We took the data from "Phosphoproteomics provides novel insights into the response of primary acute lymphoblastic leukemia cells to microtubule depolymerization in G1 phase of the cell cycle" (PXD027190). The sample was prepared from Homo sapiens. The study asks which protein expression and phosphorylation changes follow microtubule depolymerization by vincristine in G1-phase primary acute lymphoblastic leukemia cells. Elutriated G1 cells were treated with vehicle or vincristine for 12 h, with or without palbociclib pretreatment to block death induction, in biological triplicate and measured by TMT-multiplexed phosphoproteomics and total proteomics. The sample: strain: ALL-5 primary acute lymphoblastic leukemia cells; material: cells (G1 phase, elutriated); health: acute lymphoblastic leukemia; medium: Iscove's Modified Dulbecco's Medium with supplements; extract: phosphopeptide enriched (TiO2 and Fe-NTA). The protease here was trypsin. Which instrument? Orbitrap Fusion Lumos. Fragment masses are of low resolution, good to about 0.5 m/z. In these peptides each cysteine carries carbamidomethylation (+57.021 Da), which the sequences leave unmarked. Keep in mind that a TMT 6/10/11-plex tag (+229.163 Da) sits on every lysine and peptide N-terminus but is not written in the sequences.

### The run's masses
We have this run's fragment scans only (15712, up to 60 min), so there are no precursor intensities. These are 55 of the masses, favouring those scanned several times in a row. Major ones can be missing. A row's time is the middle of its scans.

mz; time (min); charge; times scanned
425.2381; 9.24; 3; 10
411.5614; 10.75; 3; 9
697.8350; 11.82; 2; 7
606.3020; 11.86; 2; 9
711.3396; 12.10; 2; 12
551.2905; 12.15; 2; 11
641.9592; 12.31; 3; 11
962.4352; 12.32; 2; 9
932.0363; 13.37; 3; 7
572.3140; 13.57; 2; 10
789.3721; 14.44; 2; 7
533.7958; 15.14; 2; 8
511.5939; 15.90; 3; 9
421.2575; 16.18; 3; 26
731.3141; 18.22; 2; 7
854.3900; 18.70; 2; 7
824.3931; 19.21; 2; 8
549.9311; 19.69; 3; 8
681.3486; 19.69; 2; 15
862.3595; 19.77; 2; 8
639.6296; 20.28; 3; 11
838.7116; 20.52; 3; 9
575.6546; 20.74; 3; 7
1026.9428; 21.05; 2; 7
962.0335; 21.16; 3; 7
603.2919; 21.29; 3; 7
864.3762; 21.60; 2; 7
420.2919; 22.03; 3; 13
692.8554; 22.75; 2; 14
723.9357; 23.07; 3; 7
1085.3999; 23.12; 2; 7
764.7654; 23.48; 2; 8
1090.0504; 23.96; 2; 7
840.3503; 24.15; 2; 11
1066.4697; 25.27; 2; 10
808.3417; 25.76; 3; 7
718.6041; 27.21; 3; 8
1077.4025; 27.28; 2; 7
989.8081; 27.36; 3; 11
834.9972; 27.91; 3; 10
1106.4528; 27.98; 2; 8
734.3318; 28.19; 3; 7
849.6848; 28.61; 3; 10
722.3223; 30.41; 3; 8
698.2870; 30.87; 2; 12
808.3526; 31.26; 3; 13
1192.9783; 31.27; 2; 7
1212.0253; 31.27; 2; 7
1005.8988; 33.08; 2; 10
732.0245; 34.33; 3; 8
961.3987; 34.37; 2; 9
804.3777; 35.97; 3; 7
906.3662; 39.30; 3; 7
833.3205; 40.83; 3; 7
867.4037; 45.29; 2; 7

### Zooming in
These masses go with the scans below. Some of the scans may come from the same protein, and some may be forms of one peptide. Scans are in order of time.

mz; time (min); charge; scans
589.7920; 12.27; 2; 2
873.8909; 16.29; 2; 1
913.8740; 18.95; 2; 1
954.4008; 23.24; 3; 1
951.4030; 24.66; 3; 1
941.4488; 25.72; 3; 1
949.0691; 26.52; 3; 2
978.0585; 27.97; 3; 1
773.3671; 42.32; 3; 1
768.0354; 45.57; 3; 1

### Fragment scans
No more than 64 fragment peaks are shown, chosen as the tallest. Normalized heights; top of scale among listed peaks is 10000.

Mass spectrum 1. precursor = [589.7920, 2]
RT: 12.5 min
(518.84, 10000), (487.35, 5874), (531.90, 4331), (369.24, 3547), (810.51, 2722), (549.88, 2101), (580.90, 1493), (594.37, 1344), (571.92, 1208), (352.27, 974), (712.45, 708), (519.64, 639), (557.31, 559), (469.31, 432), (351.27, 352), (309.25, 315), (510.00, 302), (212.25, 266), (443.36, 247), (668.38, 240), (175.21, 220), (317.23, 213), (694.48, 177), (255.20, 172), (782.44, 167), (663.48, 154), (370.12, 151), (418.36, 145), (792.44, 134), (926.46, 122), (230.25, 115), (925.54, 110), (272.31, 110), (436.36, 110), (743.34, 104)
Top candidate: STS[Phospho]PQPPR (99%)
From: Transcription factor HIVEP2 (HIVEP2, P31629)
Assignments: 175.21: y1+ | 317.23: b1+ | 351.27: y3-H2O+ | 352.27: y3-NH3+ | 369.24: y3+ | 370.12: y3+ 13C | 487.35: b3-H3PO4+ | 557.31: a3+ | 580.90: parent-H2O++ | 594.37: y5+ | 663.48: y6-H3PO4+ | 712.45: b5-H3PO4+ | 743.34: y6-H2O+ | 810.51: b5+

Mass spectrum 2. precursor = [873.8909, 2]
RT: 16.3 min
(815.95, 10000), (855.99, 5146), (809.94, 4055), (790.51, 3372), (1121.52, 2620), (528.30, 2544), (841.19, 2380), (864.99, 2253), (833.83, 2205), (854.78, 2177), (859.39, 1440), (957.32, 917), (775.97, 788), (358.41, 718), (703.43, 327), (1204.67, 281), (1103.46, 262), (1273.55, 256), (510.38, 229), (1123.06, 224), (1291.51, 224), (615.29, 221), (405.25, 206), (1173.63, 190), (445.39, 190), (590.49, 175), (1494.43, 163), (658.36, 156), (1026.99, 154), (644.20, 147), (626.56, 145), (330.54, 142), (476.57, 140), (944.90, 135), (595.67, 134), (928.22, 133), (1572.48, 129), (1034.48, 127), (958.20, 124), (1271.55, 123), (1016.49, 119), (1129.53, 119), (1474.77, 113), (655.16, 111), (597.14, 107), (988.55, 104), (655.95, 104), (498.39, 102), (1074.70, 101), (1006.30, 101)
Top candidate: QST[Phospho]SEDSLNATER (65%); else QSTS[Phospho]EDSLNATER (25%); else QS[Phospho]TSEDSLNATER (10%)
From: Transcription factor HIVEP2 (HIVEP2, P31629)
Assignments, assuming the first: 358.41: b1+ | 405.25: y3+ | 528.30: b3-H3PO4+ | 615.29: b4-H3PO4+ | 703.43: y6+ | 790.51: y7+ | 859.39: b6-H3PO4+ | 864.99: parent-H2O++ | 957.32: b6+ | 958.20: b6+ 13C | 1103.46: y10-H2O+ | 1121.52: y10+ | 1173.63: b9-H3PO4+ | 1204.67: y11-H3PO4+ | 1291.51: y12-H3PO4+ | 1474.77: b12-H3PO4+

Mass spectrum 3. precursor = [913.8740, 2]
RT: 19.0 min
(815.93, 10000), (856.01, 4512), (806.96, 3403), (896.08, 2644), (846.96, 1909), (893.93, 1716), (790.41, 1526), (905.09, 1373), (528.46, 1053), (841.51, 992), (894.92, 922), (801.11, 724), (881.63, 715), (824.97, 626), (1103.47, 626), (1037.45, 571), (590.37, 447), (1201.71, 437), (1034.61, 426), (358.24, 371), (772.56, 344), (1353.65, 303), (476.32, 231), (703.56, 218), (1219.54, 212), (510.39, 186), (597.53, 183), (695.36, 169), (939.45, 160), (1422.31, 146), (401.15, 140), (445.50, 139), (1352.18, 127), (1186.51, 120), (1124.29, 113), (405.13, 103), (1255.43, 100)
Top candidate: QST[Phospho]S[Phospho]EDSLNATER (65%); else QS[Phospho]TS[Phospho]EDSLNATER (30%)
From: Transcription factor HIVEP2 (HIVEP2, P31629)
Assignments, assuming the first: 358.24: b1+ | 476.32: y4+ | 528.46: b3-H3PO4+ | 590.37: y5+ | 695.36: b4-H3PO4+ | 703.56: y6+ | 772.56: y7-H2O+ | 790.41: y7+ | 905.09: parent-H2O++ | 939.45: b6-H3PO4+ | 1034.61: y9+ | 1037.45: b6+ | 1103.47: y10-H3PO4+ | 1201.71: y10+ | 1219.54: b8-H2O+

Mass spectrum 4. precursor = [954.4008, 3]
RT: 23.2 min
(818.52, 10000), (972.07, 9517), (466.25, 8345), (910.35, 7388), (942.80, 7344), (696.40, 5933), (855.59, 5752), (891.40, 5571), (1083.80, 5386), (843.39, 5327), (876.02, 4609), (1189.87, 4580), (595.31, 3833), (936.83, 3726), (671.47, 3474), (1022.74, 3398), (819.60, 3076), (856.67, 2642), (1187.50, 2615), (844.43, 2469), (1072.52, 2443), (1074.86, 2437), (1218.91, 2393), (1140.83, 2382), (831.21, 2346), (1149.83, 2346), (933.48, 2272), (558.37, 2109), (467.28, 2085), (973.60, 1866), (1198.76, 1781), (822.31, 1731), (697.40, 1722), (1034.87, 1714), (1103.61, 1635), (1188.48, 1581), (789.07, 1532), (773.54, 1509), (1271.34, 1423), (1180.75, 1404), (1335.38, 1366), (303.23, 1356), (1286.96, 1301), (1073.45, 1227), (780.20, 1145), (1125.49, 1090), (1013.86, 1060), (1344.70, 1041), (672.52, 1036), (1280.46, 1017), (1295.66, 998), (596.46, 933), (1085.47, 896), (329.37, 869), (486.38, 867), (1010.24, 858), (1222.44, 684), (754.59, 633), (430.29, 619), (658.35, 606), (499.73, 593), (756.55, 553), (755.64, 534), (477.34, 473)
Top candidate: VTQLM[Oxidation]TPSDS[Phospho]CEDTQM[Oxidation]TEYQR (90%)
From: Transcription factor HIVEP2 (HIVEP2, P31629)
Assignments: 303.23: y2+ | 329.37: b1+ | 430.29: b2+ | 466.25: y3+ | 467.28: y3+ 13C | 477.34: y7-H2O++ | 486.38: y7++ | 558.37: b3+ | 595.31: y4+ | 596.46: y4+ 13C | 671.47: b4+ | 672.52: b4+ 13C | 696.40: y5+ | 697.40: y5+ 13C | 773.54: b11++ or y12-H3PO4++ | 789.07: b12-H3PO4++ | 818.52: b5+ | 819.60: b5+ 13C | 822.31: y12++ | 843.39: y6+ | 844.43: y6+ 13C | 936.83: b14-H2O++ | 972.07: y15++ | 973.60: y16-H3PO4++ | 1010.24: b15++ | 1022.74: y16++ | 1072.52: y8+ | 1073.45: y8+ 13C | 1083.80: b16++ | 1103.61: b8+ | 1149.83: b18-H3PO4++ | 1187.50: y9+ | 1188.48: y9+ 13C | 1198.76: b18++ | 1280.46: b19++

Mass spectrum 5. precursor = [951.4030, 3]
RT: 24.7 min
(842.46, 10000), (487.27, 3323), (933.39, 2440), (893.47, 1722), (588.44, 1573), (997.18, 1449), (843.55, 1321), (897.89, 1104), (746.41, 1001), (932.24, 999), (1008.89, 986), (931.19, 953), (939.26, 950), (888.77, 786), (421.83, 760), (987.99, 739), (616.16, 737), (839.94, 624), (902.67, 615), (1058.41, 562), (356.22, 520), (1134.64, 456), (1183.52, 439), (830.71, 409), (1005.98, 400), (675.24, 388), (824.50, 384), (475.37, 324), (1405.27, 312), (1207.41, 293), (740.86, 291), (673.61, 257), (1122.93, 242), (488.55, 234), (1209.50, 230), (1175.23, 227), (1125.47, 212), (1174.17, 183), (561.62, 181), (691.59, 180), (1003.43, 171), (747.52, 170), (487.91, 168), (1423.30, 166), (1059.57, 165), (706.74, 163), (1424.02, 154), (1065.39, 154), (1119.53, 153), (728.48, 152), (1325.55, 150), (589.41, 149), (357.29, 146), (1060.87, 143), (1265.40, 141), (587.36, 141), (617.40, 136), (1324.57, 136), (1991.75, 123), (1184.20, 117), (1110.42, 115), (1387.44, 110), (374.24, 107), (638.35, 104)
Top candidate: GSTISAFDGGSDSS[Phospho]SESEPEEPQSR (45%); else GSTISAFDGGSDS[Phospho]SSESEPEEPQSR (40%); else GSTISAFDGGSDSSS[Phospho]ESEPEEPQSR (10%)
From: Protein max (MAX, P61244)
Assignments, assuming the first: 356.22: b2-H2O+ | 357.29: b2-H2O+ 13C | 421.83: y7++ | 475.37: b3+ | 487.27: y4+ | 588.44: b4+ | 589.41: b4+ 13C | 616.16: y5+ | 675.24: b5+ | 740.86: b14-H3PO4++ | 746.41: b6+ | 747.52: b6+ 13C | 842.46: y7+ | 843.55: y7+ 13C | 888.77: b16-H2O++ | 893.47: b7+ | 897.89: b16++ | 931.19: y18-H3PO4++ | 932.24: b17-H2O++ | 997.18: b18-H2O++ | 1058.41: y9+ | 1059.57: y9+ 13C | 1134.64: b21-H3PO4++ | 1209.50: b11+

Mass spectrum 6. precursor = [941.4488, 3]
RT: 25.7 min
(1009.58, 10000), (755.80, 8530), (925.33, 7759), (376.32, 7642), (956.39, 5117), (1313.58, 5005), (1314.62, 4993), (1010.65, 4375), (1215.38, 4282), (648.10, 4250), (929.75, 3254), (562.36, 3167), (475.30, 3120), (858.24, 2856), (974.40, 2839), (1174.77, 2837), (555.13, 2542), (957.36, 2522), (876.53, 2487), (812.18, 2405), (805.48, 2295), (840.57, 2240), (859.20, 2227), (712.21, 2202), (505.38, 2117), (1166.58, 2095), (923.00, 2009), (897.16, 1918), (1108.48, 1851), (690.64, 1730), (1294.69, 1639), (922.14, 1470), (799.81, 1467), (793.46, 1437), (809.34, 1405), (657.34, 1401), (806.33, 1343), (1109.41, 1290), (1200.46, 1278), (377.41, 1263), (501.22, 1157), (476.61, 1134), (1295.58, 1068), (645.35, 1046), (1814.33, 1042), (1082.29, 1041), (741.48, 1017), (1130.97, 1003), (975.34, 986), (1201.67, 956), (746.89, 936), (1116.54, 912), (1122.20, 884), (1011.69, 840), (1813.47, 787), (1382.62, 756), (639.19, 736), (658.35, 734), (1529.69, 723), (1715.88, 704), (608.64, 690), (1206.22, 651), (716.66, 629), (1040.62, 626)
Top candidate: QASFS[Phospho]GSPEISQGEVGM[Oxidation]DQSVK (45%); else QAS[Phospho]FSGSPEISQGEVGM[Oxidation]DQSVK (45%); else QASFSGS[Phospho]PEISQGEVGM[Oxidation]DQSVK (5%)
From: Transcription factor HIVEP2 (HIVEP2, P31629)
Assignments, assuming the first: 376.32: y1+ | 377.41: y1+ 13C | 475.30: y2+ | 505.38: y7++ | 562.36: y3+ | 645.35: b4-H2O+ | 648.10: y10++ | 657.34: b10++ | 712.21: y11++ | 755.80: y12++ or b12-H2O++ | 793.46: b13++ | 805.48: y5+ | 806.33: y5+ 13C | 809.34: b14-H3PO4++ | 812.18: y13++ | 858.24: b14++ or b15-H3PO4++ | 876.53: y14++ | 925.33: y15++ | 956.39: b7-H2O+ | 974.40: b7+ | 975.34: b7+ 13C | 1009.58: y7+ or b17++ | 1082.29: b19-H3PO4++ | 1108.48: y8+ | 1109.41: y8+ 13C | 1122.20: b19-H2O++ | 1130.97: b19++ | 1174.77: b20++ | 1200.46: b9+ | 1294.69: y10+ | 1313.58: b10+ | 1314.62: b10+ 13C | 1382.62: b11-H2O+ | 1715.88: b15-H3PO4+

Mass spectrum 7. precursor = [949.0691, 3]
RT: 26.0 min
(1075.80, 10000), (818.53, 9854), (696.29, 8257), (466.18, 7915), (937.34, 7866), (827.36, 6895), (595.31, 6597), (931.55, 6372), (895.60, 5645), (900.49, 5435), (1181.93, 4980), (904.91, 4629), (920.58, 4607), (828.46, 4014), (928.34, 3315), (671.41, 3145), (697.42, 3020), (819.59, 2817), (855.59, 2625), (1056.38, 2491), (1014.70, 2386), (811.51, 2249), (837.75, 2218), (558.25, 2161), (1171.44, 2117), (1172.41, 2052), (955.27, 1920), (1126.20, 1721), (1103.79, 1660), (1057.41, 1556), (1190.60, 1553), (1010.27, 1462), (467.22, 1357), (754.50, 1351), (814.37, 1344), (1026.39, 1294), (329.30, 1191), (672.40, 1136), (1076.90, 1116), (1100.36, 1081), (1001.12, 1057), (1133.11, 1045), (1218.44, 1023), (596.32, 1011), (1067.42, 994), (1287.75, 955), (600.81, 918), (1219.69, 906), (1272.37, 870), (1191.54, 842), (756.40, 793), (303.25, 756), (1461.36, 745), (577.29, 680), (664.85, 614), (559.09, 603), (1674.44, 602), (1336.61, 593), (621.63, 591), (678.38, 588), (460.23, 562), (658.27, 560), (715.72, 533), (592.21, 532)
Relative to scan 4, the neutral mass is about 16.00 Da lighter. The peaks in common include that scan's b3+, b4+, b5+, b15++, y2+, y3+, y4+ and y5+. Moved by the same mass, divided by the ion's charge: that scan's b16++ to 1075.80, b19++ to 1272.37, y6+ to 827.36, y8+ to 1056.38, y9+ to 1171.44.
Top candidate: VTQLM[Oxidation]TPSDS[Phospho]CEDTQMTEYQR (60%); else VTQLM[Oxidation]TPS[Phospho]DSCEDTQMTEYQR (25%); else VTQLM[Oxidation]T[Phospho]PSDSCEDTQMTEYQR (10%)
From: Transcription factor HIVEP2 (HIVEP2, P31629)
Assignments, assuming the first: 303.25: y2+ | 329.30: b1+ | 460.23: b6++ | 466.18: y3+ | 467.22: y3+ 13C | 558.25: b3+ | 559.09: b3+ 13C | 577.29: y4-H2O+ | 595.31: y4+ | 596.32: y4+ 13C | 671.41: b4+ | 672.40: b4+ 13C | 678.38: y5-H2O+ | 696.29: y5+ | 697.42: y5+ 13C | 814.37: y12++ | 818.53: b5+ | 819.59: b5+ 13C | 827.36: y6+ | 828.46: y6+ 13C | 837.75: b12++ | 895.60: b13++ | 937.34: y7-H2O+ or b14-H2O++ | 1001.12: b15-H2O++ | 1010.27: b15++ | 1014.70: y16++ | 1026.39: b16-H3PO4++ | 1056.38: y8+ | 1057.41: y8+ 13C | 1075.80: b16++ | 1126.20: b17++ | 1171.44: y9+ | 1190.60: b18++ or a9+ | 1272.37: b19++

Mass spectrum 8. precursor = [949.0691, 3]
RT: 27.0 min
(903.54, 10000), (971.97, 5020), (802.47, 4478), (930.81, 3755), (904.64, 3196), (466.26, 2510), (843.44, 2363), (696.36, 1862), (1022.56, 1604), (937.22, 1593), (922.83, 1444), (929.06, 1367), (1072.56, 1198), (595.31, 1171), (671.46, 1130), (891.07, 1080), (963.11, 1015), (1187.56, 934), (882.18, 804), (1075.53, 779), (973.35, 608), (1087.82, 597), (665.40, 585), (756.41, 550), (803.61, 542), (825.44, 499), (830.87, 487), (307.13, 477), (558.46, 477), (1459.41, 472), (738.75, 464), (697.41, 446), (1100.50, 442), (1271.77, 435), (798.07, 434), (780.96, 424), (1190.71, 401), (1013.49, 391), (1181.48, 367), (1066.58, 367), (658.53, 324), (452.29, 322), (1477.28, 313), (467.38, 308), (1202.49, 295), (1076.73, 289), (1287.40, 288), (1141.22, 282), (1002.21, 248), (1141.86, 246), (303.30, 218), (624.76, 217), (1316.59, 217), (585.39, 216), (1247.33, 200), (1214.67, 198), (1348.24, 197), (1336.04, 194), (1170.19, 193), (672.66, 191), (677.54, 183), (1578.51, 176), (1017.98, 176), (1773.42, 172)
Against scan 4, this peptide measures about 16.00 Da lighter. The peaks in common include scan 4's y3+, y4+, y5+, y6+, y8+, y9+, y15++ and y16++. Moved by the same mass, divided by the ion's charge: scan 4's b5+ to 802.47, b15++ to 1002.21, b16++ to 1075.53, b18++ to 1190.71.
Top candidate: VTQLMTPSDS[Phospho]CEDTQM[Oxidation]TEYQR (90%); else VTQLMTPS[Phospho]DSCEDTQM[Oxidation]TEYQR (5%)
From: Transcription factor HIVEP2 (HIVEP2, P31629)
Assignments, assuming the first: 303.30: y2+ | 466.26: y3+ | 467.38: y3+ 13C | 558.46: b3+ | 595.31: y4+ | 671.46: b4+ | 696.36: y5+ | 697.41: y5+ 13C | 738.75: y11++ | 756.41: b11-H2O++ | 780.96: b12-H3PO4++ | 802.47: b5+ | 803.61: b5+ 13C | 825.44: y6-H2O+ | 830.87: y13-H3PO4++ | 843.44: y6+ | 903.54: b6+ | 904.64: b6+ 13C | 922.83: y15-H3PO4++ or y14++ | 929.06: b14-H2O++ | 963.11: y15-H2O++ | 971.97: y15++ | 973.35: y16-H3PO4++ | 1002.21: b15++ | 1013.49: y16-H2O++ | 1022.56: y16++ | 1066.58: b16-H2O++ | 1072.56: y8+ | 1075.53: b16++ | 1181.48: b18-H2O++ | 1187.56: y9+ | 1190.71: b18++ | 1271.77: b10-H3PO4+ | 1316.59: y10+

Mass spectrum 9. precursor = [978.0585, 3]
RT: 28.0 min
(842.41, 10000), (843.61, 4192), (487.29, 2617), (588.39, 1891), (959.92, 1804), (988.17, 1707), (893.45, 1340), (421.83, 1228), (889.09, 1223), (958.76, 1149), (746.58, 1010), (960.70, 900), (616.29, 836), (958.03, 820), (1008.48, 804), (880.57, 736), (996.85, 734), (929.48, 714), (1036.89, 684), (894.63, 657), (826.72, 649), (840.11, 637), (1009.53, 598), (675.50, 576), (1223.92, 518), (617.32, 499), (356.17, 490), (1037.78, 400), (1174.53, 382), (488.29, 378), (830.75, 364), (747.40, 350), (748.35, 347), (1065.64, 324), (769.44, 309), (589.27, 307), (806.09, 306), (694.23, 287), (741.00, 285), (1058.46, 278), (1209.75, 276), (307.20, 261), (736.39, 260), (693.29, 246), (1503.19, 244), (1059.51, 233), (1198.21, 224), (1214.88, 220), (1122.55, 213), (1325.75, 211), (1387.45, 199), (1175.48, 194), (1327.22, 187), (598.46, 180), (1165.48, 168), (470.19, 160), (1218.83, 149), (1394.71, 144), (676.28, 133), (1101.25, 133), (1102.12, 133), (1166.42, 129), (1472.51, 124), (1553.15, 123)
Top candidate: GSTISAFDGGSDS[Phospho]SS[Phospho]ESEPEEPQSR (25%); else GSTISAFDGGSDSS[Phospho]S[Phospho]ESEPEEPQSR (25%); else GSTISAFDGGS[Phospho]DSSS[Phospho]ESEPEEPQSR (15%); else GSTISAFDGGSDS[Phospho]S[Phospho]SESEPEEPQSR (10%)
From: Protein max (MAX, P61244), if the peptide is right
Assignments, assuming the first: 356.17: b2-H2O+ | 421.83: y7++ | 487.29: y4+ | 488.29: y4+ 13C | 588.39: b4+ | 589.27: b4+ 13C | 616.29: y5+ | 675.50: b5+ | 741.00: b14-H3PO4++ | 746.58: b13++ or b6+ | 842.41: y7+ | 889.09: b16-H3PO4++ | 893.45: b7+ | 894.63: b7+ 13C | 996.85: b18-H3PO4++ | 1008.48: b8+ | 1009.53: b8+ 13C | 1036.89: b18-H2O++ | 1058.46: y9+ | 1059.51: y9+ 13C | 1065.64: b9+ | 1122.55: b10+ | 1174.53: b21-H3PO4++ | 1209.75: b11+

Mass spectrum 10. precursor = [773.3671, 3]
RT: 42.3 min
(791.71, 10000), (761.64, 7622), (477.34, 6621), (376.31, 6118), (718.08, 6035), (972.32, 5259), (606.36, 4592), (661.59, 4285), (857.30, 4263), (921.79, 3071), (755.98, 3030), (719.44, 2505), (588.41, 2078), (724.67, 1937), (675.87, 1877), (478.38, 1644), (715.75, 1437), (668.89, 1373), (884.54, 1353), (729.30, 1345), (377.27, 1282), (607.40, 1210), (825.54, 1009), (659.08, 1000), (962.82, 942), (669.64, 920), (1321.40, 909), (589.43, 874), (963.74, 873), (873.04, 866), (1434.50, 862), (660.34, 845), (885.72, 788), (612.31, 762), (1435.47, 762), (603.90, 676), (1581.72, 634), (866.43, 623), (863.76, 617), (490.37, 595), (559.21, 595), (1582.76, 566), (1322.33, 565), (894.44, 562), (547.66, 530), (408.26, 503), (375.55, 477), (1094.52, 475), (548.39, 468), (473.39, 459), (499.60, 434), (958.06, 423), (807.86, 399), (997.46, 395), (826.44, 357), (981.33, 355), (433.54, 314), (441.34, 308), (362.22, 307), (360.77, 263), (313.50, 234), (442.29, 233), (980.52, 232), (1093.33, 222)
Top candidate: M[Oxidation]LS[Phospho]PAS[Phospho]SLELFMETK (55%); else M[Oxidation]LS[Phospho]PASS[Phospho]LELFMETK (45%)
From: Transcription factor HIVEP2 (HIVEP2, P31629)
Assignments, assuming the first: 376.31: y1+ | 477.34: y2+ | 478.38: y2+ 13C | 490.37: b2+ | 559.21: b3-H3PO4+ | 588.41: y3-H2O+ | 606.36: y3+ | 607.40: y3+ 13C | 612.31: b9-H3PO4++ | 661.59: b9++ | 668.89: b10-H3PO4++ | 718.08: b10++ | 719.44: y4-H2O+ | 791.71: b11++ | 807.86: b12-H3PO4++ | 825.54: b5+ | 826.44: b5+ 13C | 857.30: b12++ | 884.54: y5+ | 885.72: y5+ 13C | 894.44: b6-H3PO4+ | 921.79: b13++ | 972.32: b14++ | 980.52: y6-NH3+ | 997.46: y6+ | 1094.52: b8-H3PO4+ | 1581.72: b11+ | 1582.76: b11+ 13C

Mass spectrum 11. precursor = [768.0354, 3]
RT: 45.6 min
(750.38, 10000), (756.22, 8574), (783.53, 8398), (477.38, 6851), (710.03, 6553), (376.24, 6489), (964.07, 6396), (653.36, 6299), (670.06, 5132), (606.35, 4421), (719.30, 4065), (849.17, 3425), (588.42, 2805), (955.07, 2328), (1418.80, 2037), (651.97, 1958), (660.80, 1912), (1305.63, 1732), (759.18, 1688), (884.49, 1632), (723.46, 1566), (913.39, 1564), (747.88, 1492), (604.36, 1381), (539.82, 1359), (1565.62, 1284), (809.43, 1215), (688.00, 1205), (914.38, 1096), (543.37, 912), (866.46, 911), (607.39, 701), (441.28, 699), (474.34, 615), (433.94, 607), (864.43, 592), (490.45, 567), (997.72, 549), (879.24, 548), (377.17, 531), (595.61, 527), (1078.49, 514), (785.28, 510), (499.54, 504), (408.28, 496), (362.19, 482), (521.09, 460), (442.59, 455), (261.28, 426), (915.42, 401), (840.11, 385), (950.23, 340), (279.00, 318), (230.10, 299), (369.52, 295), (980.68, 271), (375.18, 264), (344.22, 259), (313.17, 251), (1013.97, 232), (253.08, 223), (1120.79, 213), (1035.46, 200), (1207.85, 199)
Top candidate: MLS[Phospho]PASS[Phospho]LELFMETK (65%); else MLS[Phospho]PAS[Phospho]SLELFMETK (30%)
From: Transcription factor HIVEP2 (HIVEP2, P31629)
Assignments, assuming the first: 376.24: y1+ | 377.17: y1+ 13C | 474.34: b2+ | 477.38: y2+ | 499.54: y6++ | 539.82: b8-H3PO4++ | 543.37: b3-H3PO4+ | 588.42: y3-H2O+ | 604.36: b9-H3PO4++ | 606.35: y3+ | 607.39: y3+ 13C | 653.36: b9++ | 660.80: b10-H3PO4++ | 710.03: b10++ | 809.43: b5+ | 840.11: b12-H2O++ | 849.17: b12++ | 864.43: b13-H3PO4++ | 884.49: y5+ | 913.39: b13++ | 955.07: b14-H2O++ | 964.07: b14++ | 980.68: y6-NH3+ | 997.72: y6+ | 1078.49: b8-H3PO4+ | 1207.85: b9-H3PO4+ | 1305.63: b9+ | 1418.80: b10+ | 1565.62: b11+

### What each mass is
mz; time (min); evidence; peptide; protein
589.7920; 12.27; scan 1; STS[Phospho]PQPPR; HIVEP2
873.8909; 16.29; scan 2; QST[Phospho]SEDSLNATER (site uncertain); HIVEP2
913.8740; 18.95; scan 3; QST[Phospho]S[Phospho]EDSLNATER (site uncertain); HIVEP2
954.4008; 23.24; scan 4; VTQLM[Oxidation]TPSDS[Phospho]CEDTQM[Oxidation]TEYQR; HIVEP2
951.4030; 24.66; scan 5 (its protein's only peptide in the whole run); GSTISAFDGGSDSS[Phospho]SESEPEEPQSR (site uncertain); MAX (rests on one peptide)
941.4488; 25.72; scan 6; QASFS[Phospho]GSPEISQGEVGM[Oxidation]DQSVK (site uncertain); HIVEP2
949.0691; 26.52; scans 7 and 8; VTQLMTPSDS[Phospho]CEDTQM[Oxidation]TEYQR (site uncertain); HIVEP2
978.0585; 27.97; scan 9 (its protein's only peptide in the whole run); GSTISAFDGGSDS[Phospho]SS[Phospho]ESEPEEPQSR (only a guess); MAX, if the peptide is right (rests on one peptide)
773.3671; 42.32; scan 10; M[Oxidation]LS[Phospho]PAS[Phospho]SLELFMETK (site uncertain); HIVEP2
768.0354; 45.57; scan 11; MLS[Phospho]PASS[Phospho]LELFMETK (site uncertain); HIVEP2

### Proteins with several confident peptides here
- Scans 1, 2, 3, 4, 6, 7, 8, 10 and 11: 5 peptides of Transcription factor HIVEP2 (HIVEP2, P31629). These scans cover residues 1083-1104, 1441-1455, 1935-1942, 1980-2000 and 2308-2320 of its 2446 residues.